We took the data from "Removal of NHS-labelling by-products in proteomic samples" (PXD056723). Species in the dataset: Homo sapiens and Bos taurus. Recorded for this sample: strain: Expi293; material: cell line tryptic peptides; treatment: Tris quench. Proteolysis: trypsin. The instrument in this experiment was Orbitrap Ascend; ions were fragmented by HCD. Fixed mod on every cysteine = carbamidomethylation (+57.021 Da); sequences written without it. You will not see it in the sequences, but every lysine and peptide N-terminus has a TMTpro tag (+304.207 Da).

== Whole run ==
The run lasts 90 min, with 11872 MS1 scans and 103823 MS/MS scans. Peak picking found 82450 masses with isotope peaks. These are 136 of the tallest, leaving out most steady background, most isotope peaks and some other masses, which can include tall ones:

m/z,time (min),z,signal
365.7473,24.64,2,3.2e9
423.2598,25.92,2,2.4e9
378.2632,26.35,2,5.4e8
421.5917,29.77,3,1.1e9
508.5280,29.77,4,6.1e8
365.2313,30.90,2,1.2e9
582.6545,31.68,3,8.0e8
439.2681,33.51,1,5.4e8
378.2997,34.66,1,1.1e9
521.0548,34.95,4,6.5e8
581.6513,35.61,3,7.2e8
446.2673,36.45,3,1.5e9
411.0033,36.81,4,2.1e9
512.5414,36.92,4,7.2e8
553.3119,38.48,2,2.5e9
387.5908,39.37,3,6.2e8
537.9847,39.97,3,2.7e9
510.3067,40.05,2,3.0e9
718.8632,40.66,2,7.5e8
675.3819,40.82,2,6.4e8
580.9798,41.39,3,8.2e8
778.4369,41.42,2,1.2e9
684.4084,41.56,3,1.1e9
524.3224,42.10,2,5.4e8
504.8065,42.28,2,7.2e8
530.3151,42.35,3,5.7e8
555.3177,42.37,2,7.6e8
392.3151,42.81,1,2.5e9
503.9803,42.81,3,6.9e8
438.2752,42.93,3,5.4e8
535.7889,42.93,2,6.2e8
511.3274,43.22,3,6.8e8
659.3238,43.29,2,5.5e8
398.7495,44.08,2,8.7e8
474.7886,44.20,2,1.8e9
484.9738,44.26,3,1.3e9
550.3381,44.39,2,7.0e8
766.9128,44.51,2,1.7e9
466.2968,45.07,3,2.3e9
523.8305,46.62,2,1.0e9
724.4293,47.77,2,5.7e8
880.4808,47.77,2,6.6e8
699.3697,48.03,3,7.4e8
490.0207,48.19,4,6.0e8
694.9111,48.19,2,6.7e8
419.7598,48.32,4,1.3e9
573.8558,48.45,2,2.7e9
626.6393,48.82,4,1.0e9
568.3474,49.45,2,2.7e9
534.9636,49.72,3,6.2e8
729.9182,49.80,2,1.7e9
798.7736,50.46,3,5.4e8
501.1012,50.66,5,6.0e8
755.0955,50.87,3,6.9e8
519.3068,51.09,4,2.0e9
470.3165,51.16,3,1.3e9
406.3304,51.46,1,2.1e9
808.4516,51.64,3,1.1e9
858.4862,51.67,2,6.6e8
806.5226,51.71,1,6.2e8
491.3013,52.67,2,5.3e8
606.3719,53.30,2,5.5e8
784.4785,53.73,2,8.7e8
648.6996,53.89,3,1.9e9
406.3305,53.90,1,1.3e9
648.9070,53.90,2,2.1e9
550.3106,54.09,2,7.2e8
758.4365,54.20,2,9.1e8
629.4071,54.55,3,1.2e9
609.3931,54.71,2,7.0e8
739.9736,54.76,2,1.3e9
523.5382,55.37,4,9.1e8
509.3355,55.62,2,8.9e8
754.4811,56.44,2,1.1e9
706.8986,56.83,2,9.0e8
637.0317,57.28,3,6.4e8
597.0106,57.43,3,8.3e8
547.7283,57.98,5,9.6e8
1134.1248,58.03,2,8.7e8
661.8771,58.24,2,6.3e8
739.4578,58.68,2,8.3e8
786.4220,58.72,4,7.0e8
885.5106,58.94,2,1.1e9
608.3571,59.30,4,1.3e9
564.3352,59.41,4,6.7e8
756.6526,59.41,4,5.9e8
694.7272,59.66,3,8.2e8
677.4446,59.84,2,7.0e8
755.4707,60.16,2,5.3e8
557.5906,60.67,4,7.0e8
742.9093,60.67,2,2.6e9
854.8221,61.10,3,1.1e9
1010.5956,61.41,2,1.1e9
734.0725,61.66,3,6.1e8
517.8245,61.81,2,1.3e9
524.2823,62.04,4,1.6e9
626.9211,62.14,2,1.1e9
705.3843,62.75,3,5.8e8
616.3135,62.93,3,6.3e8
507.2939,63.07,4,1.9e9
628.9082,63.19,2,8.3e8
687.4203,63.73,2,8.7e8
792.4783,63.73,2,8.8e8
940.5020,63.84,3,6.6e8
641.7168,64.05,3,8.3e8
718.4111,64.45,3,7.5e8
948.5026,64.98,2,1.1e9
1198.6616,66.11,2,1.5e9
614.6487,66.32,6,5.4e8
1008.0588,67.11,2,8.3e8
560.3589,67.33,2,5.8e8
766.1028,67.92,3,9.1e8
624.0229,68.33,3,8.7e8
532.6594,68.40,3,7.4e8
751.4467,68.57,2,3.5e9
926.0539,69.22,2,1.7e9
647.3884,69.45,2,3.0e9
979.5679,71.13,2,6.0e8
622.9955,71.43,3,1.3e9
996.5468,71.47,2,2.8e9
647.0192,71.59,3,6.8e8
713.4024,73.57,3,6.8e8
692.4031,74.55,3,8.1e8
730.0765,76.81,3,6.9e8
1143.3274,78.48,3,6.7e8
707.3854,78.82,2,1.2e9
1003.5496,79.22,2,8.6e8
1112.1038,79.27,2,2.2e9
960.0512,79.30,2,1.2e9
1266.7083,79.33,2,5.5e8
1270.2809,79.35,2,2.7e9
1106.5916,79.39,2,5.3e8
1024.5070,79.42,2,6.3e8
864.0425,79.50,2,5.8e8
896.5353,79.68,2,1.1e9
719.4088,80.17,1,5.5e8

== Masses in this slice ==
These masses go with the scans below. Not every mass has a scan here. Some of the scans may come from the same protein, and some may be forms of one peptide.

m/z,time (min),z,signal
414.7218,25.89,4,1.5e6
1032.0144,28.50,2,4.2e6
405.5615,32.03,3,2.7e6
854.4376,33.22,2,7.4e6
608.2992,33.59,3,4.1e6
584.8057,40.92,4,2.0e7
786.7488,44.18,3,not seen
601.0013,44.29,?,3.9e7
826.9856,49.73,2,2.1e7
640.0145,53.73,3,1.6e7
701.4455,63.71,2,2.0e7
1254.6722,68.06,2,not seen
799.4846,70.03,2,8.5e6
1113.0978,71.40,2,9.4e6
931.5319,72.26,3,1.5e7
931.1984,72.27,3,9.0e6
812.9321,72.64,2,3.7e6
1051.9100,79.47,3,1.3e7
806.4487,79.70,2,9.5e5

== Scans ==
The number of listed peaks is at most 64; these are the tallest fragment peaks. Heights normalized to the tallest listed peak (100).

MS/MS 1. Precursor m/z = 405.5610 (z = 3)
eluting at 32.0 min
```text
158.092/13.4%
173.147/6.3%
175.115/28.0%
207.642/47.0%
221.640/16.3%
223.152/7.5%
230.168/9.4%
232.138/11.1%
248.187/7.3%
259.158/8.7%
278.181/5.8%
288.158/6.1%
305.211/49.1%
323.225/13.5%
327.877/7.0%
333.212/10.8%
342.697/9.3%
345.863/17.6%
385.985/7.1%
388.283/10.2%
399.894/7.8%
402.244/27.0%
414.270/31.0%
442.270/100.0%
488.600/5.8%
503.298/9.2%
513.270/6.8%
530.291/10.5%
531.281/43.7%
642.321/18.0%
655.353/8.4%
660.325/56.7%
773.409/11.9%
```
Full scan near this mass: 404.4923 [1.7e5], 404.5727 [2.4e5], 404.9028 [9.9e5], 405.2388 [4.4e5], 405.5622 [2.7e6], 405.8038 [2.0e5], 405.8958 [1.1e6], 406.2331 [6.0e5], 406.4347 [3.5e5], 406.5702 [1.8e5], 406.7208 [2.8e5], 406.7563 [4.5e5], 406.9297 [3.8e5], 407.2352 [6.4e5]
Peptide: HIEEGLGR (99%)
Protein: Mitofusin-2 (MFN2, O95140)
Annotation:
```text
158.092/13.4% = y1-NH3
173.147/6.3% = n/a
175.115/28.0% = y1
207.642/47.0% = n/a
221.640/16.3% = b1(2+)
223.152/7.5% = n/a
230.168/9.4% = n/a
232.138/11.1% = y2
248.187/7.3% = n/a
259.158/8.7% = n/a
278.181/5.8% = b2(2+)
288.158/6.1% = n/a
305.211/49.1% = cleaved tag
323.225/13.5% = n/a
327.877/7.0% = n/a
333.212/10.8% = n/a
342.697/9.3% = b3(2+)
345.863/17.6% = n/a
385.985/7.1% = n/a
388.283/10.2% = n/a
399.894/7.8% = n/a
402.244/27.0% = y4
414.270/31.0% = a1
442.270/100.0% = b1
488.600/5.8% = n/a
503.298/9.2% = n/a
513.270/6.8% = y5-H2O
530.291/10.5% = n/a
531.281/43.7% = y5
642.321/18.0% = y6-H2O
655.353/8.4% = n/a
660.325/56.7% = y6
773.409/11.9% = y7
```

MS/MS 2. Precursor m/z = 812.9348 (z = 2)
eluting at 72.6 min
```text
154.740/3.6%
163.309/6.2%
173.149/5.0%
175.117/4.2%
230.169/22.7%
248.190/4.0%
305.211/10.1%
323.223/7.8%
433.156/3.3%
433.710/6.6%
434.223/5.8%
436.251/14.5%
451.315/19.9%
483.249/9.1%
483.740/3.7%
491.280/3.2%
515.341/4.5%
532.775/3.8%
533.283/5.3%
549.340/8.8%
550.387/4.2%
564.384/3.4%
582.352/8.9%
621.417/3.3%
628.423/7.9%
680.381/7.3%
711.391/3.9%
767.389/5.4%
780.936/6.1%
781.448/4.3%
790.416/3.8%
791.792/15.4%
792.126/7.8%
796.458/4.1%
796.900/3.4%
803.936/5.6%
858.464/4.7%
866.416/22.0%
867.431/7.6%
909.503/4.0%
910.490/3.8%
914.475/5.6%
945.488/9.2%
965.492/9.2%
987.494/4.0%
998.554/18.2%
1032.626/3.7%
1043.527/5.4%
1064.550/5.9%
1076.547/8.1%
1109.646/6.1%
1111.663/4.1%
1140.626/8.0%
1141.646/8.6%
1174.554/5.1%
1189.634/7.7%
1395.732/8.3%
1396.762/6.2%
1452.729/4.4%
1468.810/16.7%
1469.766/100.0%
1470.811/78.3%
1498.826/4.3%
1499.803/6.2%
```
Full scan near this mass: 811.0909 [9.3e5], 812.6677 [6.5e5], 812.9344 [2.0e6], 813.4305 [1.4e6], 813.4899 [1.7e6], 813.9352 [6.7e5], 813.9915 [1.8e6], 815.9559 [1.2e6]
Peptide: MIMSFEMK (99%)
Protein: U2 snRNP-associated SURP motif-containing protein (U2SURP, O15042)
Annotation:
```text
154.740/3.6% = n/a
163.309/6.2% = n/a
173.149/5.0% = n/a
175.117/4.2% = n/a
230.169/22.7% = n/a
248.190/4.0% = n/a
305.211/10.1% = cleaved tag
323.223/7.8% = n/a
433.156/3.3% = n/a
433.710/6.6% = n/a
434.223/5.8% = n/a
436.251/14.5% = b1
451.315/19.9% = y1
483.249/9.1% = n/a
483.740/3.7% = n/a
491.280/3.2% = n/a
515.341/4.5% = n/a
532.775/3.8% = n/a
533.283/5.3% = n/a
549.340/8.8% = b2
550.387/4.2% = n/a
564.384/3.4% = n/a
582.352/8.9% = y2
621.417/3.3% = n/a
628.423/7.9% = n/a
680.381/7.3% = b3
711.391/3.9% = y3
767.389/5.4% = n/a
780.936/6.1% = n/a
781.448/4.3% = n/a
790.416/3.8% = n/a
791.792/15.4% = n/a
792.126/7.8% = n/a
796.458/4.1% = n/a
796.900/3.4% = n/a
803.936/5.6% = parent-H2O(2+)
858.464/4.7% = y4
866.416/22.0% = n/a
867.431/7.6% = n/a
909.503/4.0% = n/a
910.490/3.8% = n/a
914.475/5.6% = b5
945.488/9.2% = y5
965.492/9.2% = n/a
987.494/4.0% = n/a
998.554/18.2% = n/a
1032.626/3.7% = n/a
1043.527/5.4% = b6
1064.550/5.9% = n/a
1076.547/8.1% = y6
1109.646/6.1% = n/a
1111.663/4.1% = n/a
1140.626/8.0% = n/a
1141.646/8.6% = n/a
1174.554/5.1% = b7
1189.634/7.7% = y7
1395.732/8.3% = n/a
1396.762/6.2% = n/a
1452.729/4.4% = n/a
1468.810/16.7% = n/a
1469.766/100.0% = n/a
1470.811/78.3% = n/a
1498.826/4.3% = n/a
1499.803/6.2% = n/a
```

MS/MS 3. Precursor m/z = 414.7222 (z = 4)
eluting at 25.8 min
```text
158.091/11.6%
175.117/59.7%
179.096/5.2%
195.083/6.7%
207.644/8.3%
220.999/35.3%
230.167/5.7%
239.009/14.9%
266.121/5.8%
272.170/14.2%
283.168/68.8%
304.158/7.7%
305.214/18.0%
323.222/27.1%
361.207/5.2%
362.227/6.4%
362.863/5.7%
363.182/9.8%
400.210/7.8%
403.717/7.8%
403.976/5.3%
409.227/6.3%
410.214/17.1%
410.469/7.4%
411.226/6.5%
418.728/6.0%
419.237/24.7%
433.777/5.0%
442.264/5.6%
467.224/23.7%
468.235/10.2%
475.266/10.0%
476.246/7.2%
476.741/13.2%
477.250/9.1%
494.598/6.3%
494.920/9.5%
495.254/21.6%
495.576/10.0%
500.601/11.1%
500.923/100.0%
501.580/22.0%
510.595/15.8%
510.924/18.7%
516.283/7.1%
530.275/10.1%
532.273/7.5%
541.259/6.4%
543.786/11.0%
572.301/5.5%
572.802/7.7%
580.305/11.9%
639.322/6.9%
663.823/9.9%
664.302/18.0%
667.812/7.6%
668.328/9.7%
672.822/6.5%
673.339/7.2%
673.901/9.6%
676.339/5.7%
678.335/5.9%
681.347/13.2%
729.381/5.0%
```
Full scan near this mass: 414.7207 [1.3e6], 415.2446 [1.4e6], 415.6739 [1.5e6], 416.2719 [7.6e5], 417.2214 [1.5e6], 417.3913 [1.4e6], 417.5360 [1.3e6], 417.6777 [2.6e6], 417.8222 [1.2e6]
Peptide: GGREDRTLYER (99%)
Protein: 5-hydroxymethyl-dUMP N-hydrolase (DNPH1, O43598)
Annotation:
```text
158.091/11.6% = y1-NH3
175.117/59.7% = y1
179.096/5.2% = n/a
195.083/6.7% = n/a
207.644/8.3% = n/a
220.999/35.3% = n/a
230.167/5.7% = n/a
239.009/14.9% = n/a
266.121/5.8% = n/a
272.170/14.2% = n/a
283.168/68.8% = n/a
304.158/7.7% = y2
305.214/18.0% = cleaved tag
323.222/27.1% = n/a
361.207/5.2% = n/a
362.227/6.4% = b1
362.863/5.7% = n/a
363.182/9.8% = n/a
400.210/7.8% = n/a
403.717/7.8% = n/a
403.976/5.3% = n/a
409.227/6.3% = n/a
410.214/17.1% = b5(2+)
410.469/7.4% = parent-NH3(4+)
411.226/6.5% = n/a
418.728/6.0% = n/a
419.237/24.7% = y6(2+)
433.777/5.0% = n/a
442.264/5.6% = n/a
467.224/23.7% = y3
468.235/10.2% = y7-NH3(2+)
475.266/10.0% = n/a
476.246/7.2% = n/a
476.741/13.2% = y7(2+)
477.250/9.1% = n/a
494.598/6.3% = b10(3+)
494.920/9.5% = n/a
495.254/21.6% = n/a
495.576/10.0% = n/a
500.601/11.1% = n/a
500.923/100.0% = n/a
501.580/22.0% = n/a
510.595/15.8% = n/a
510.924/18.7% = n/a
516.283/7.1% = n/a
530.275/10.1% = b7-NH3(2+)
532.273/7.5% = n/a
541.259/6.4% = y8(2+)
543.786/11.0% = n/a
572.301/5.5% = n/a
572.802/7.7% = n/a
580.305/11.9% = y4
639.322/6.9% = y10-NH3(2+)
663.823/9.9% = n/a
664.302/18.0% = n/a
667.812/7.6% = n/a
668.328/9.7% = n/a
672.822/6.5% = n/a
673.339/7.2% = n/a
673.901/9.6% = n/a
676.339/5.7% = n/a
678.335/5.9% = n/a
681.347/13.2% = y5
729.381/5.0% = n/a
```

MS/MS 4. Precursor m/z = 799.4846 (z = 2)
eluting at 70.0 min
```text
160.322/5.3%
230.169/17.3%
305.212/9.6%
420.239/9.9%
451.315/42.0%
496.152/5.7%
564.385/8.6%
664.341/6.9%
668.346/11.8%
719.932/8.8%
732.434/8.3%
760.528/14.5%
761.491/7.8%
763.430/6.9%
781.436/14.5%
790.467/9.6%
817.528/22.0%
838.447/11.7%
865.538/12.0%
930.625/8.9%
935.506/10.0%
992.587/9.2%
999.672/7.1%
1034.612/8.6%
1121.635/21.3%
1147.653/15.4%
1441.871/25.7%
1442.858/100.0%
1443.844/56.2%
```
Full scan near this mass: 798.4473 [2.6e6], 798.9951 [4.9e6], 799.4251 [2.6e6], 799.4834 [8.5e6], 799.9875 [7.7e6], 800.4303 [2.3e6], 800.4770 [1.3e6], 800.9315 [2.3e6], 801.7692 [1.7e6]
Peptide: DTFLGPVLK (99%)
Protein: Nucleolar complex protein 2 homolog (NOC2L, Q9Y3T9)
Annotation:
```text
160.322/5.3% = n/a
230.169/17.3% = n/a
305.212/9.6% = cleaved tag
420.239/9.9% = b1
451.315/42.0% = y1
496.152/5.7% = n/a
564.385/8.6% = n/a
664.341/6.9% = n/a
668.346/11.8% = b3
719.932/8.8% = n/a
732.434/8.3% = n/a
760.528/14.5% = y4
761.491/7.8% = n/a
763.430/6.9% = b4-H2O
781.436/14.5% = b4
790.467/9.6% = parent-H2O(2+)
817.528/22.0% = y5
838.447/11.7% = b5
865.538/12.0% = n/a
930.625/8.9% = y6
935.506/10.0% = b6
992.587/9.2% = n/a
999.672/7.1% = n/a
1034.612/8.6% = n/a
1121.635/21.3% = n/a
1147.653/15.4% = b8
1441.871/25.7% = n/a
1442.858/100.0% = n/a
1443.844/56.2% = n/a
```

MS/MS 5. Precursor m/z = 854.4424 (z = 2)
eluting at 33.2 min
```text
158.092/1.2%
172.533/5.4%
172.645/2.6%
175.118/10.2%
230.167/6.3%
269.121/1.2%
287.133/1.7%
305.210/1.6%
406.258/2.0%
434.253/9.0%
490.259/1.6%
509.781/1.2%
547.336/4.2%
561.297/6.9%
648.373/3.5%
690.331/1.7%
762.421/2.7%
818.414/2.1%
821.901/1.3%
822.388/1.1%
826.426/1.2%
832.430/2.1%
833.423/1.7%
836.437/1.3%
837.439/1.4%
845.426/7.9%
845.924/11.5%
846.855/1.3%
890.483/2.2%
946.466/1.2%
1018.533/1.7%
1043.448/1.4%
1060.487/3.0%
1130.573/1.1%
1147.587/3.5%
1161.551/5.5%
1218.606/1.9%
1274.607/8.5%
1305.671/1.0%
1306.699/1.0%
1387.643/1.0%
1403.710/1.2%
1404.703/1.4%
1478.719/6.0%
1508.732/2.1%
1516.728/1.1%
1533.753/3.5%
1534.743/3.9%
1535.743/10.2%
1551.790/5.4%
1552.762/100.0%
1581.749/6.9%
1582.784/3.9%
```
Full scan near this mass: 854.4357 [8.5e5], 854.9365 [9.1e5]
Peptide: ELTNQQEASVER (99%)
Protein: Dynactin subunit 1 (DCTN1, Q14203)
Annotation:
```text
158.092/1.2% = y1-NH3
172.533/5.4% = n/a
172.645/2.6% = n/a
175.118/10.2% = y1
230.167/6.3% = n/a
269.121/1.2% = n/a
287.133/1.7% = y2-NH3
305.210/1.6% = cleaved tag
406.258/2.0% = a1
434.253/9.0% = b1
490.259/1.6% = y4
509.781/1.2% = n/a
547.336/4.2% = b2
561.297/6.9% = y5
648.373/3.5% = b3
690.331/1.7% = y6
762.421/2.7% = b4
818.414/2.1% = y7
821.901/1.3% = n/a
822.388/1.1% = n/a
826.426/1.2% = n/a
832.430/2.1% = n/a
833.423/1.7% = n/a
836.437/1.3% = n/a
837.439/1.4% = n/a
845.426/7.9% = parent-H2O(2+)
845.924/11.5% = parent-NH3(2+)
846.855/1.3% = n/a
890.483/2.2% = b5
946.466/1.2% = y8
1018.533/1.7% = b6
1043.448/1.4% = y9-NH3
1060.487/3.0% = y9
1130.573/1.1% = b7-NH3
1147.587/3.5% = b7
1161.551/5.5% = y10
1218.606/1.9% = b8
1274.607/8.5% = y11
1305.671/1.0% = b9
1306.699/1.0% = n/a
1387.643/1.0% = n/a
1403.710/1.2% = n/a
1404.703/1.4% = b10
1478.719/6.0% = n/a
1508.732/2.1% = n/a
1516.728/1.1% = b11-NH3
1533.753/3.5% = b11
1534.743/3.9% = n/a
1535.743/10.2% = n/a
1551.790/5.4% = n/a
1552.762/100.0% = n/a
1581.749/6.9% = n/a
1582.784/3.9% = n/a
```

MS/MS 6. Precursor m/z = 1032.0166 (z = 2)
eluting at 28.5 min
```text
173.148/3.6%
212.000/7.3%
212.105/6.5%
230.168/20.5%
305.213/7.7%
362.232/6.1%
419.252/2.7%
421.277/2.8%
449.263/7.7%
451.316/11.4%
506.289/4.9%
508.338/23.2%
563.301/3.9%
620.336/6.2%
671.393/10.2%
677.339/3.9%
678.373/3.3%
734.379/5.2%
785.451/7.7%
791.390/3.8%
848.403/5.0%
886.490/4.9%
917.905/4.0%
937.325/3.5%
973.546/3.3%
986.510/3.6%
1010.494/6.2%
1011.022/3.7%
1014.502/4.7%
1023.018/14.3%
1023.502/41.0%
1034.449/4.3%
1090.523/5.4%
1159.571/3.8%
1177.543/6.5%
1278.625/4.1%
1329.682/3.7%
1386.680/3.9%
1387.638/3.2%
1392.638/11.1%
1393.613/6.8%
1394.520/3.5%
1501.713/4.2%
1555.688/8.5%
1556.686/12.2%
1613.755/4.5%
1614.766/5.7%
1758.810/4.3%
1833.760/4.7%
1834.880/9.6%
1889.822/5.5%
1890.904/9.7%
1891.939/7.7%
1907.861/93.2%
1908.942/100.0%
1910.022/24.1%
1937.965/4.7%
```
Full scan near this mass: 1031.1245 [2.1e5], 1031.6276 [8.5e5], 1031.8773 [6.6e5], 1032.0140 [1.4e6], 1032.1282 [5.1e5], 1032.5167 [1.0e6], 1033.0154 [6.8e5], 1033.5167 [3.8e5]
Peptide: GSGGGGGGGGQGSTNYGK (99%)
Protein: Isoform 3 of Heterogeneous nuclear ribonucleoprotein A/B (HNRNPAB, Q99729-3)
Annotation:
```text
173.148/3.6% = n/a
212.000/7.3% = n/a
212.105/6.5% = n/a
230.168/20.5% = n/a
305.213/7.7% = cleaved tag
362.232/6.1% = b1
419.252/2.7% = n/a
421.277/2.8% = a2
449.263/7.7% = b2
451.316/11.4% = y1
506.289/4.9% = b3
508.338/23.2% = y2
563.301/3.9% = b4
620.336/6.2% = b5
671.393/10.2% = y3
677.339/3.9% = b6
678.373/3.3% = n/a
734.379/5.2% = b7
785.451/7.7% = y4
791.390/3.8% = b8
848.403/5.0% = b9
886.490/4.9% = y5
917.905/4.0% = n/a
937.325/3.5% = n/a
973.546/3.3% = y6
986.510/3.6% = n/a
1010.494/6.2% = n/a
1011.022/3.7% = n/a
1014.502/4.7% = n/a
1023.018/14.3% = parent-H2O(2+)
1023.502/41.0% = parent-NH3(2+)
1034.449/4.3% = n/a
1090.523/5.4% = b12
1159.571/3.8% = n/a
1177.543/6.5% = b13
1278.625/4.1% = n/a
1329.682/3.7% = y11
1386.680/3.9% = y12
1387.638/3.2% = n/a
1392.638/11.1% = b15
1393.613/6.8% = n/a
1394.520/3.5% = n/a
1501.713/4.2% = n/a
1555.688/8.5% = b16
1556.686/12.2% = b16 13C
1613.755/4.5% = n/a
1614.766/5.7% = y16
1758.810/4.3% = n/a
1833.760/4.7% = n/a
1834.880/9.6% = n/a
1889.822/5.5% = n/a
1890.904/9.7% = n/a
1891.939/7.7% = n/a
1907.861/93.2% = n/a
1908.942/100.0% = n/a
1910.022/24.1% = n/a
1937.965/4.7% = n/a
```

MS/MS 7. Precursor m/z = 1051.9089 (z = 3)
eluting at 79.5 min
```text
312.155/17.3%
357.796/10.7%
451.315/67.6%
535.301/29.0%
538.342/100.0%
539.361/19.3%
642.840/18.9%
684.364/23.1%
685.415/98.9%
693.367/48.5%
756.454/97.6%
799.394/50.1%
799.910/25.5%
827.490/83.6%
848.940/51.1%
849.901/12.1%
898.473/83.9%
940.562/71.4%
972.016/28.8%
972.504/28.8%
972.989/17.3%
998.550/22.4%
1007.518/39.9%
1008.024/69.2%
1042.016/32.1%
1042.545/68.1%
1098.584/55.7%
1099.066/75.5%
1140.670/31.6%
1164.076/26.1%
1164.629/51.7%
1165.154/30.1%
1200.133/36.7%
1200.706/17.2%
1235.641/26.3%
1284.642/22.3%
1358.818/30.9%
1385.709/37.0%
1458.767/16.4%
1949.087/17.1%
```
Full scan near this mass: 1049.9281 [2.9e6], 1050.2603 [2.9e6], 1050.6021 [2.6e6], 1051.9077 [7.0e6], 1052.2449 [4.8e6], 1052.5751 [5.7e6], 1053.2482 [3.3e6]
Peptide: GIHSAIDASQTPDVVFASILAAFSK (99%)
Protein: Adenylate kinase 2, mitochondrial (AK2, P54819)
Annotation:
```text
312.155/17.3% = internal PDV
357.796/10.7% = n/a
451.315/67.6% = y1
535.301/29.0% = b8(2+)
538.342/100.0% = y2
539.361/19.3% = n/a
642.840/18.9% = b10(2+)
684.364/23.1% = b11-H2O(2+)
685.415/98.9% = y3
693.367/48.5% = b11(2+)
756.454/97.6% = y4
799.394/50.1% = b13(2+)
799.910/25.5% = n/a
827.490/83.6% = y5
848.940/51.1% = b14(2+)
849.901/12.1% = n/a
898.473/83.9% = b15(2+)
940.562/71.4% = y6
972.016/28.8% = b16(2+)
972.504/28.8% = n/a
972.989/17.3% = n/a
998.550/22.4% = b7
1007.518/39.9% = b17(2+)
1008.024/69.2% = b17(2+) 13C
1042.016/32.1% = b18-H2O(2+)
1042.545/68.1% = b18-NH3(2+)
1098.584/55.7% = b19-H2O(2+)
1099.066/75.5% = b19-NH3(2+)
1140.670/31.6% = y8
1164.076/26.1% = n/a
1164.629/51.7% = n/a
1165.154/30.1% = n/a
1200.133/36.7% = n/a
1200.706/17.2% = n/a
1235.641/26.3% = n/a
1284.642/22.3% = n/a
1358.818/30.9% = y10
1385.709/37.0% = b11
1458.767/16.4% = n/a
1949.087/17.1% = n/a
```

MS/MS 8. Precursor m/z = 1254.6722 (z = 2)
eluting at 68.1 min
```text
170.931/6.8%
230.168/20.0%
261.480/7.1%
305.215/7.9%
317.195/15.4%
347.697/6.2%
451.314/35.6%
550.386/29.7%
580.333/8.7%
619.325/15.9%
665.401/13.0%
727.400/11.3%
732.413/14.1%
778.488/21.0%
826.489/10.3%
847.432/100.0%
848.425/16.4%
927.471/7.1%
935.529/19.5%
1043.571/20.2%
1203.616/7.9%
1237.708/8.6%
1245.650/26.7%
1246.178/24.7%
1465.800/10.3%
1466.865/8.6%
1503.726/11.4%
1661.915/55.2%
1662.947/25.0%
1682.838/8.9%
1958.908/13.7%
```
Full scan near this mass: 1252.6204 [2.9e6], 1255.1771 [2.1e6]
Peptide: NAELDPVTTEEQVLDVK (99%)
Protein: Mitofusin-2 (MFN2, O95140)
Annotation:
```text
170.931/6.8% = n/a
230.168/20.0% = n/a
261.480/7.1% = n/a
305.215/7.9% = n/a
317.195/15.4% = n/a
347.697/6.2% = n/a
451.314/35.6% = y1
550.386/29.7% = y2
580.333/8.7% = n/a
619.325/15.9% = b3
665.401/13.0% = y3
727.400/11.3% = n/a
732.413/14.1% = b4
778.488/21.0% = y4
826.489/10.3% = n/a
847.432/100.0% = b5
848.425/16.4% = n/a
927.471/7.1% = b6-NH3
935.529/19.5% = n/a
1043.571/20.2% = b7
1203.616/7.9% = n/a
1237.708/8.6% = n/a
1245.650/26.7% = b9
1246.178/24.7% = parent-NH3(2+)
1465.800/10.3% = y10
1466.865/8.6% = n/a
1503.726/11.4% = b11
1661.915/55.2% = y12
1662.947/25.0% = n/a
1682.838/8.9% = n/a
1958.908/13.7% = n/a
```

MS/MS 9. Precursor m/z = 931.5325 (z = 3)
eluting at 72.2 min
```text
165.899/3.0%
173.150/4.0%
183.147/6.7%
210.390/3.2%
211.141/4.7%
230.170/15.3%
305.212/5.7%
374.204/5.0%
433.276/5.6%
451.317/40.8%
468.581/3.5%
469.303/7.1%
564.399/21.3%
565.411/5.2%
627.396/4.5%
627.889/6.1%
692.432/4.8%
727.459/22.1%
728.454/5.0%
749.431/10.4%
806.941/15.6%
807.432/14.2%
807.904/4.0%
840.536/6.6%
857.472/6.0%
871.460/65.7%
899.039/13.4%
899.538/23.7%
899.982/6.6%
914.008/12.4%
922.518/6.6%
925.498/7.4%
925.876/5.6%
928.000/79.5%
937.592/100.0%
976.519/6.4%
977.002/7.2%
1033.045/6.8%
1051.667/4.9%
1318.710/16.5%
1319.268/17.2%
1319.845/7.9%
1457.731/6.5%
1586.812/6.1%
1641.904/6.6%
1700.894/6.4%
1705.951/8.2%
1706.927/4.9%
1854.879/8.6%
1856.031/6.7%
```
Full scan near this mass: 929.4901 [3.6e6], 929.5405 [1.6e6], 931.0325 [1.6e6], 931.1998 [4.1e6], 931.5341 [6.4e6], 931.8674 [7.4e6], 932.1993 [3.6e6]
Peptide: QKLFQEDDEIPLYLK with an M+1 precursor (99%)
Protein: Cytochrome c oxidase subunit 7A2, mitochondrial (COX7A2, P14406)
Annotation:
```text
165.899/3.0% = n/a
173.150/4.0% = n/a
183.147/6.7% = internal IP-CO
210.390/3.2% = n/a
211.141/4.7% = internal IP
230.170/15.3% = n/a
305.212/5.7% = cleaved tag
374.204/5.0% = internal PLY
433.276/5.6% = b1
451.317/40.8% = y1
468.581/3.5% = n/a
469.303/7.1% = y5(2+)
564.399/21.3% = y2
565.411/5.2% = n/a
627.396/4.5% = b5(2+)
627.889/6.1% = n/a
692.432/4.8% = n/a
727.459/22.1% = y3
728.454/5.0% = n/a
749.431/10.4% = b7(2+)
806.941/15.6% = b8(2+)
807.432/14.2% = n/a
807.904/4.0% = n/a
840.536/6.6% = y4
857.472/6.0% = n/a
871.460/65.7% = b9(2+)
899.039/13.4% = n/a
899.538/23.7% = n/a
899.982/6.6% = n/a
914.008/12.4% = n/a
922.518/6.6% = n/a
925.498/7.4% = n/a
925.876/5.6% = n/a
928.000/79.5% = b10(2+)
937.592/100.0% = y5
976.519/6.4% = b11(2+)
977.002/7.2% = n/a
1033.045/6.8% = n/a
1051.667/4.9% = n/a
1318.710/16.5% = n/a
1319.268/17.2% = n/a
1319.845/7.9% = n/a
1457.731/6.5% = n/a
1586.812/6.1% = n/a
1641.904/6.6% = n/a
1700.894/6.4% = n/a
1705.951/8.2% = n/a
1706.927/4.9% = n/a
1854.879/8.6% = n/a
1856.031/6.7% = n/a
```

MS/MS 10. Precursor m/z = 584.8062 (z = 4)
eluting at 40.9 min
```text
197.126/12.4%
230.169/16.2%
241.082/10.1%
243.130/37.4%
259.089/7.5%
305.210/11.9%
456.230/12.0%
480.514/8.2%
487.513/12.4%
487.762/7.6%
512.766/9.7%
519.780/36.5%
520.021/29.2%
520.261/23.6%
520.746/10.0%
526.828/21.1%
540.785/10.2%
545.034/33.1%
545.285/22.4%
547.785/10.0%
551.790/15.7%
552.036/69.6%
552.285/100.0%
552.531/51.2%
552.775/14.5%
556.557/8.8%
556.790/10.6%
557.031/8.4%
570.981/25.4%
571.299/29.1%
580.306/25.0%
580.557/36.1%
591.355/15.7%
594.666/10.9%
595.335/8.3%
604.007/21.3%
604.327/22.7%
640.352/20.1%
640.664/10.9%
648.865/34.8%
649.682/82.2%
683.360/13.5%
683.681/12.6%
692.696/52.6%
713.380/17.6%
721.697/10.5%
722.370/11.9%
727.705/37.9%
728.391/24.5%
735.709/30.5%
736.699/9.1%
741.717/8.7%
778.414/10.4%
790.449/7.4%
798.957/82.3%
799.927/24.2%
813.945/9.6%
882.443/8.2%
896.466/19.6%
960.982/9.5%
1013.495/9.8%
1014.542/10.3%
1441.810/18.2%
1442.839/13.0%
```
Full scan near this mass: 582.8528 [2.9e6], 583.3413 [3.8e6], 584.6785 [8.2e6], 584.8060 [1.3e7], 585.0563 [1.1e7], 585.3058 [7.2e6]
Peptide: LKSDEDEERVHEEL (99%)
Protein: Peptidyl-prolyl cis-trans isomerase FKBP10 (FKBP10, Q96AY3)
Annotation:
```text
197.126/12.4% = n/a
230.169/16.2% = n/a
241.082/10.1% = n/a
243.130/37.4% = y2-H2O
259.089/7.5% = n/a
305.210/11.9% = n/a
456.230/12.0% = y7(2+)
480.514/8.2% = n/a
487.513/12.4% = n/a
487.762/7.6% = n/a
512.766/9.7% = n/a
519.780/36.5% = n/a
520.021/29.2% = n/a
520.261/23.6% = n/a
520.746/10.0% = y8(2+)
526.828/21.1% = b4(2+)
540.785/10.2% = n/a
545.034/33.1% = n/a
545.285/22.4% = n/a
547.785/10.0% = n/a
551.790/15.7% = n/a
552.036/69.6% = n/a
552.285/100.0% = n/a
552.531/51.2% = n/a
552.775/14.5% = n/a
556.557/8.8% = n/a
556.790/10.6% = n/a
557.031/8.4% = n/a
570.981/25.4% = b9(3+)
571.299/29.1% = n/a
580.306/25.0% = parent-H2O(4+)
580.557/36.1% = parent-NH3(4+)
591.355/15.7% = b5(2+)
594.666/10.9% = n/a
595.335/8.3% = n/a
604.007/21.3% = b10(3+)
604.327/22.7% = n/a
640.352/20.1% = b6-NH3(2+)
640.664/10.9% = n/a
648.865/34.8% = b6(2+)
649.682/82.2% = b11(3+)
683.360/13.5% = n/a
683.681/12.6% = n/a
692.696/52.6% = b12(3+)
713.380/17.6% = b7(2+)
721.697/10.5% = n/a
722.370/11.9% = n/a
727.705/37.9% = n/a
728.391/24.5% = n/a
735.709/30.5% = b13(3+)
736.699/9.1% = n/a
741.717/8.7% = n/a
778.414/10.4% = n/a
790.449/7.4% = n/a
798.957/82.3% = n/a
799.927/24.2% = n/a
813.945/9.6% = n/a
882.443/8.2% = n/a
896.466/19.6% = n/a
960.982/9.5% = n/a
1013.495/9.8% = n/a
1014.542/10.3% = n/a
1441.810/18.2% = n/a
1442.839/13.0% = n/a
```

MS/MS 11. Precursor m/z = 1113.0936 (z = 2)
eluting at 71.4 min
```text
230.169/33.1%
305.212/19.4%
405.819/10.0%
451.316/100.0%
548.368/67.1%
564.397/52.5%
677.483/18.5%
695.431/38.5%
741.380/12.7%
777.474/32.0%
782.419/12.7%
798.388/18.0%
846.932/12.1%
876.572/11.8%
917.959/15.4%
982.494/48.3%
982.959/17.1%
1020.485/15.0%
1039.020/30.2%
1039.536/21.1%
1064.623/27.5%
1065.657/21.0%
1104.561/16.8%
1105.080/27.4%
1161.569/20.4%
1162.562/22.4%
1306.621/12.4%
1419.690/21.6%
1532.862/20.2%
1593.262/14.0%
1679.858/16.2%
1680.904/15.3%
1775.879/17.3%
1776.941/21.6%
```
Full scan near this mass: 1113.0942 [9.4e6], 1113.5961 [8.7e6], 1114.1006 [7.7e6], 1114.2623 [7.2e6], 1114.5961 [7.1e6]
Peptide: GGTYDTYVGSGWLIK (85%)
Protein: Peptidyl-prolyl cis-trans isomerase FKBP10 (FKBP10, Q96AY3)
Annotation:
```text
230.169/33.1% = n/a
305.212/19.4% = cleaved tag
405.819/10.0% = n/a
451.316/100.0% = y1
548.368/67.1% = n/a
564.397/52.5% = y2
677.483/18.5% = y3
695.431/38.5% = n/a
741.380/12.7% = n/a
777.474/32.0% = n/a
782.419/12.7% = n/a
798.388/18.0% = b5
846.932/12.1% = n/a
876.572/11.8% = n/a
917.959/15.4% = n/a
982.494/48.3% = n/a
982.959/17.1% = n/a
1020.485/15.0% = n/a
1039.020/30.2% = n/a
1039.536/21.1% = n/a
1064.623/27.5% = y7
1065.657/21.0% = n/a
1104.561/16.8% = n/a
1105.080/27.4% = n/a
1161.569/20.4% = b8
1162.562/22.4% = n/a
1306.621/12.4% = n/a
1419.690/21.6% = n/a
1532.862/20.2% = n/a
1593.262/14.0% = n/a
1679.858/16.2% = n/a
1680.904/15.3% = n/a
1775.879/17.3% = n/a
1776.941/21.6% = n/a
```

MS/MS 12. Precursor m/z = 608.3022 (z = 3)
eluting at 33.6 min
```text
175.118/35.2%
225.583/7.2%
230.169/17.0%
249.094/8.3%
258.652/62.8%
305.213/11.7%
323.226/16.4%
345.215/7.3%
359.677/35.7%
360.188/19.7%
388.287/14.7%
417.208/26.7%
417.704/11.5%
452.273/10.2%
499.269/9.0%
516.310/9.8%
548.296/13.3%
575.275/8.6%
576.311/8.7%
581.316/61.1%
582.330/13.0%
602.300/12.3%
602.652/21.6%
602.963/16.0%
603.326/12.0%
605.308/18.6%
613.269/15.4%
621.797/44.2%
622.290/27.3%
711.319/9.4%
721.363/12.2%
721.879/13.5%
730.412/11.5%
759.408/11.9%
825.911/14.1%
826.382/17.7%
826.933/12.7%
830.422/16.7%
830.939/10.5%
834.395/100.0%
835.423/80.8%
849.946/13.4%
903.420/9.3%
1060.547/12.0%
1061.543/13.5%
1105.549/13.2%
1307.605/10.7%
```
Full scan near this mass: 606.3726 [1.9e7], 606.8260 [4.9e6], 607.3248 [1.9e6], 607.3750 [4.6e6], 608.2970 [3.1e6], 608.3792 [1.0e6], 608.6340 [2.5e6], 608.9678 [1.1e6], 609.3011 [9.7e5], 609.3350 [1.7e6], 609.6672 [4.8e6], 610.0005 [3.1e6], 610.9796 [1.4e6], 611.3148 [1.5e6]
Peptide: FEPPQSDSDGQRR (90%)
Protein: U2 snRNP-associated SURP motif-containing protein (U2SURP, O15042)
Annotation:
```text
175.118/35.2% = y1
225.583/7.2% = n/a
230.169/17.0% = n/a
249.094/8.3% = n/a
258.652/62.8% = y4(2+)
305.213/11.7% = cleaved tag
323.226/16.4% = n/a
345.215/7.3% = n/a
359.677/35.7% = y6(2+)
360.188/19.7% = n/a
388.287/14.7% = n/a
417.208/26.7% = n/a
417.704/11.5% = n/a
452.273/10.2% = n/a
499.269/9.0% = y4-NH3
516.310/9.8% = y4
548.296/13.3% = n/a
575.275/8.6% = n/a
576.311/8.7% = n/a
581.316/61.1% = b2
582.330/13.0% = n/a
602.300/12.3% = parent-H2O(3+)
602.652/21.6% = n/a
602.963/16.0% = n/a
603.326/12.0% = n/a
605.308/18.6% = n/a
613.269/15.4% = n/a
621.797/44.2% = y11(2+)
622.290/27.3% = n/a
711.319/9.4% = n/a
721.363/12.2% = n/a
721.879/13.5% = n/a
730.412/11.5% = n/a
759.408/11.9% = n/a
825.911/14.1% = n/a
826.382/17.7% = n/a
826.933/12.7% = n/a
830.422/16.7% = n/a
830.939/10.5% = n/a
834.395/100.0% = n/a
835.423/80.8% = n/a
849.946/13.4% = n/a
903.420/9.3% = n/a
1060.547/12.0% = n/a
1061.543/13.5% = n/a
1105.549/13.2% = b7
1307.605/10.7% = b9
```

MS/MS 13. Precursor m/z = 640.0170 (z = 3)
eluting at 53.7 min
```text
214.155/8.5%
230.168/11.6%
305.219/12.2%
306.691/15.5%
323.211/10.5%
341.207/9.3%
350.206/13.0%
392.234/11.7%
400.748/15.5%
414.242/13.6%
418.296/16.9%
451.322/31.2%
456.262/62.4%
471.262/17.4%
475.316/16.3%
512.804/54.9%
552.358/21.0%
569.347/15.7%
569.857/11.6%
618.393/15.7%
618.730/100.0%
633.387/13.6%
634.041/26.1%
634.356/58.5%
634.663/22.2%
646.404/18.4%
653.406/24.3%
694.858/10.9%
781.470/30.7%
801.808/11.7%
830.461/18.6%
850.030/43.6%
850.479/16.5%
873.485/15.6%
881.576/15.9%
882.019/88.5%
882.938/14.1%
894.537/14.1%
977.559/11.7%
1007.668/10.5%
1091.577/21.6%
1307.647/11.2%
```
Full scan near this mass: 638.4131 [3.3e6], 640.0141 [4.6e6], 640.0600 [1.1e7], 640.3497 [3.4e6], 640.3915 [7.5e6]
Peptide: GLHSQNFTQALLER (98%)
Protein: Ribosomal biogenesis protein LAS1L (LAS1L, Q9Y4W2)
Annotation:
```text
214.155/8.5% = n/a
230.168/11.6% = n/a
305.219/12.2% = n/a
306.691/15.5% = b3(2+)
323.211/10.5% = n/a
341.207/9.3% = b4-H2O(2+)
350.206/13.0% = b4(2+)
392.234/11.7% = n/a
400.748/15.5% = n/a
414.242/13.6% = b5(2+)
418.296/16.9% = n/a
451.322/31.2% = n/a
456.262/62.4% = n/a
471.262/17.4% = b6(2+)
475.316/16.3% = b2
512.804/54.9% = n/a
552.358/21.0% = n/a
569.347/15.7% = n/a
569.857/11.6% = n/a
618.393/15.7% = n/a
618.730/100.0% = n/a
633.387/13.6% = n/a
634.041/26.1% = n/a
634.356/58.5% = n/a
634.663/22.2% = n/a
646.404/18.4% = n/a
653.406/24.3% = n/a
694.858/10.9% = b10(2+)
781.470/30.7% = n/a
801.808/11.7% = n/a
830.461/18.6% = y7
850.030/43.6% = n/a
850.479/16.5% = n/a
873.485/15.6% = n/a
881.576/15.9% = n/a
882.019/88.5% = n/a
882.938/14.1% = n/a
894.537/14.1% = n/a
977.559/11.7% = n/a
1007.668/10.5% = n/a
1091.577/21.6% = y9
1307.647/11.2% = n/a
```

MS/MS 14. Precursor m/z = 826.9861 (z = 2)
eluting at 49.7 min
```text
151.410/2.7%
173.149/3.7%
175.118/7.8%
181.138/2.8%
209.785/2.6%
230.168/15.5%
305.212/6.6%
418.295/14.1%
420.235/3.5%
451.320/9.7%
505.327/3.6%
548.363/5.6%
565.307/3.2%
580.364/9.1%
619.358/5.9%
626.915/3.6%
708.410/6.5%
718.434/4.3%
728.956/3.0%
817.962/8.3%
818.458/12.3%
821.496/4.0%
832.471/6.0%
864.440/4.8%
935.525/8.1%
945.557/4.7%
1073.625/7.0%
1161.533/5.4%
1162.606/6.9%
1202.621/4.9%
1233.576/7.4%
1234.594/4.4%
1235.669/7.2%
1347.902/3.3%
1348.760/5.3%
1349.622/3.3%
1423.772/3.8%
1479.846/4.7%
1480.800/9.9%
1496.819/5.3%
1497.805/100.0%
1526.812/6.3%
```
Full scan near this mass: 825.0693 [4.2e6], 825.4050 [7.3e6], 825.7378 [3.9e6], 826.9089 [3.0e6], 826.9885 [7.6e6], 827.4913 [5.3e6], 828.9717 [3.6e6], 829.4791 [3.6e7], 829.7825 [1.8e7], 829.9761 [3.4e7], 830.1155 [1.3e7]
Peptide: LSNVNLQEK (99%)
Protein: Nucleolar complex protein 2 homolog (NOC2L, Q9Y3T9)
Annotation:
```text
151.410/2.7% = n/a
173.149/3.7% = n/a
175.118/7.8% = n/a
181.138/2.8% = n/a
209.785/2.6% = n/a
230.168/15.5% = n/a
305.212/6.6% = cleaved tag
418.295/14.1% = b1
420.235/3.5% = n/a
451.320/9.7% = y1
505.327/3.6% = b2
548.363/5.6% = n/a
565.307/3.2% = n/a
580.364/9.1% = y2
619.358/5.9% = b3
626.915/3.6% = n/a
708.410/6.5% = y3
718.434/4.3% = b4
728.956/3.0% = n/a
817.962/8.3% = n/a
818.458/12.3% = parent-NH3(2+)
821.496/4.0% = y4
832.471/6.0% = b5
864.440/4.8% = n/a
935.525/8.1% = y5
945.557/4.7% = b6
1073.625/7.0% = b7
1161.533/5.4% = n/a
1162.606/6.9% = n/a
1202.621/4.9% = n/a
1233.576/7.4% = n/a
1234.594/4.4% = n/a
1235.669/7.2% = y8
1347.902/3.3% = n/a
1348.760/5.3% = n/a
1349.622/3.3% = n/a
1423.772/3.8% = n/a
1479.846/4.7% = n/a
1480.800/9.9% = n/a
1496.819/5.3% = n/a
1497.805/100.0% = n/a
1526.812/6.3% = n/a
```

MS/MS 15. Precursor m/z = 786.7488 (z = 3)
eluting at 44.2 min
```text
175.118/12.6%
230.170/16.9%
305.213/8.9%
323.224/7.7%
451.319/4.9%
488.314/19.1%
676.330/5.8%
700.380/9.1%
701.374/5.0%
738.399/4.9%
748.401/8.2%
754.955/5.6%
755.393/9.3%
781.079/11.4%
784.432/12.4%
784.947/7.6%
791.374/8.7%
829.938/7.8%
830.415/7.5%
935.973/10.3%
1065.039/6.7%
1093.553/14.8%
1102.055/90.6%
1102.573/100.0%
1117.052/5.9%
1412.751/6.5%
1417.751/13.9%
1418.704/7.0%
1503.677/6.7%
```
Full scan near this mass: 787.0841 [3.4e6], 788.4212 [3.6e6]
Peptide: NQEDNTGKYPDIISR (90%)
Protein: DNA ligase 1 (LIG1, P18858)
Annotation:
```text
175.118/12.6% = y1
230.170/16.9% = n/a
305.213/8.9% = cleaved tag
323.224/7.7% = n/a
451.319/4.9% = n/a
488.314/19.1% = y4
676.330/5.8% = n/a
700.380/9.1% = y6
701.374/5.0% = n/a
738.399/4.9% = n/a
748.401/8.2% = b8(2+)
754.955/5.6% = n/a
755.393/9.3% = n/a
781.079/11.4% = parent-NH3(3+)
784.432/12.4% = y11(2+)
784.947/7.6% = n/a
791.374/8.7% = b4
829.938/7.8% = b9(2+)
830.415/7.5% = n/a
935.973/10.3% = b11(2+)
1065.039/6.7% = n/a
1093.553/14.8% = n/a
1102.055/90.6% = n/a
1102.573/100.0% = n/a
1117.052/5.9% = n/a
1412.751/6.5% = n/a
1417.751/13.9% = n/a
1418.704/7.0% = n/a
1503.677/6.7% = n/a
```

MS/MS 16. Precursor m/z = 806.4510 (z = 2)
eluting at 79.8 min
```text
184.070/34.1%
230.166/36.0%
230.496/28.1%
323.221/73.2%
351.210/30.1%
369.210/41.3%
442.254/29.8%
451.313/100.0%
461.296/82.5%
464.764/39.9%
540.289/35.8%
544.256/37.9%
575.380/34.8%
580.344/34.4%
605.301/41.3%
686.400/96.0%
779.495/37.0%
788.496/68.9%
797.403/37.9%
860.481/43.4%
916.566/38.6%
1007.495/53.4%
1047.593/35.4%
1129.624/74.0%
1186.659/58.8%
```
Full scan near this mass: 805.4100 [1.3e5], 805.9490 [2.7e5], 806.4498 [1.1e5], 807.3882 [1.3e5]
Peptide: no reliable match

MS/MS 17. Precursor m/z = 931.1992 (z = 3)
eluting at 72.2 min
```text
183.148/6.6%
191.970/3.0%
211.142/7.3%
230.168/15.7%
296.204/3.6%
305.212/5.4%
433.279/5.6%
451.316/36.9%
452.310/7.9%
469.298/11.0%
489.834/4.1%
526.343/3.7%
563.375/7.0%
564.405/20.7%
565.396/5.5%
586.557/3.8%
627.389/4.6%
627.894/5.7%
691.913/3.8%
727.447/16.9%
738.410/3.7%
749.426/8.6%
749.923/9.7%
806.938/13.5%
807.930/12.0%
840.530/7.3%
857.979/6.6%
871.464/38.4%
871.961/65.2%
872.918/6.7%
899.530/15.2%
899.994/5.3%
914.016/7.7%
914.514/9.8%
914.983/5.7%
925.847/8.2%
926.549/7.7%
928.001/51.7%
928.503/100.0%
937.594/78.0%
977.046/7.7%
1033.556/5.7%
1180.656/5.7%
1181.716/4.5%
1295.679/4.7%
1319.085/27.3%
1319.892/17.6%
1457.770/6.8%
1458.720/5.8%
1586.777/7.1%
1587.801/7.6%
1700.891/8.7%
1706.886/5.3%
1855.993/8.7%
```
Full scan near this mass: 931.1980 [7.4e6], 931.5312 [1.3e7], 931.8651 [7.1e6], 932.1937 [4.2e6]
Peptide: QKLFQEDDEIPLYLK (99%)
Protein: Cytochrome c oxidase subunit 7A2, mitochondrial (COX7A2, P14406)
Annotation:
```text
183.148/6.6% = n/a
191.970/3.0% = n/a
211.142/7.3% = n/a
230.168/15.7% = n/a
296.204/3.6% = n/a
305.212/5.4% = cleaved tag
433.279/5.6% = b1
451.316/36.9% = y1
452.310/7.9% = n/a
469.298/11.0% = y5(2+)
489.834/4.1% = b3(2+)
526.343/3.7% = n/a
563.375/7.0% = b4(2+)
564.405/20.7% = y2
565.396/5.5% = n/a
586.557/3.8% = n/a
627.389/4.6% = b5(2+)
627.894/5.7% = b5(2+) 13C
691.913/3.8% = b6(2+)
727.447/16.9% = n/a
738.410/3.7% = n/a
749.426/8.6% = b7(2+)
749.923/9.7% = b7(2+) 13C
806.938/13.5% = b8(2+)
807.930/12.0% = n/a
840.530/7.3% = y4
857.979/6.6% = n/a
871.464/38.4% = b9(2+)
871.961/65.2% = b9(2+) 13C
872.918/6.7% = n/a
899.530/15.2% = n/a
899.994/5.3% = n/a
914.016/7.7% = n/a
914.514/9.8% = n/a
914.983/5.7% = n/a
925.847/8.2% = n/a
926.549/7.7% = n/a
928.001/51.7% = b10(2+)
928.503/100.0% = b10(2+) 13C
937.594/78.0% = y5
977.046/7.7% = n/a
1033.556/5.7% = n/a
1180.656/5.7% = n/a
1181.716/4.5% = n/a
1295.679/4.7% = n/a
1319.085/27.3% = n/a
1319.892/17.6% = n/a
1457.770/6.8% = n/a
1458.720/5.8% = n/a
1586.777/7.1% = n/a
1587.801/7.6% = n/a
1700.891/8.7% = n/a
1706.886/5.3% = n/a
1855.993/8.7% = n/a
```

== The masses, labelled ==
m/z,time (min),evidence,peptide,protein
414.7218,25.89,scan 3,GGREDRTLYER,DNPH1
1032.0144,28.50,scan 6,GSGGGGGGGGQGSTNYGK,HNRNPAB
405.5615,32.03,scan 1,HIEEGLGR,MFN2
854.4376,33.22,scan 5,ELTNQQEASVER,DCTN1
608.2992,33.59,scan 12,FEPPQSDSDGQRR,U2SURP
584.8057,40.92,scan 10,LKSDEDEERVHEEL,FKBP10
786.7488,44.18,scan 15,NQEDNTGKYPDIISR,LIG1
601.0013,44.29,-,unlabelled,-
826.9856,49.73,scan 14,LSNVNLQEK,NOC2L
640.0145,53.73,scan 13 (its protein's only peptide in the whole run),GLHSQNFTQALLER,LAS1L (rests on one peptide)
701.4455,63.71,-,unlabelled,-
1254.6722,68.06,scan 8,NAELDPVTTEEQVLDVK,MFN2
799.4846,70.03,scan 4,DTFLGPVLK,NOC2L
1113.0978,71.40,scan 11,GGTYDTYVGSGWLIK,FKBP10
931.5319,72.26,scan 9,QKLFQEDDEIPLYLK with an M+1 precursor,COX7A2
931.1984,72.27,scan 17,QKLFQEDDEIPLYLK,COX7A2
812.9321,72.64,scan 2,MIMSFEMK,U2SURP
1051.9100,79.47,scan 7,GIHSAIDASQTPDVVFASILAAFSK,AK2
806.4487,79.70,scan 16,unlabelled,-

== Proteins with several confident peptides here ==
- Scans 1 and 8: 2 peptides of Mitofusin-2 (MFN2, O95140). These scans cover residues 63-79 and 469-476 of its 757 residues.
- Scans 2 and 12: 2 peptides of U2 snRNP-associated SURP motif-containing protein (U2SURP, O15042). These scans cover residues 231-243 and 342-349 of its 1029 residues.
- Scans 4 and 14: 2 peptides of Nucleolar complex protein 2 homolog (NOC2L, Q9Y3T9). These scans cover residues 326-334 and 508-516 of its 749 residues.
- Scans 10 and 11: 2 peptides of Peptidyl-prolyl cis-trans isomerase FKBP10 (FKBP10, Q96AY3). These scans cover residues 198-212 and 569-582 of its 582 residues.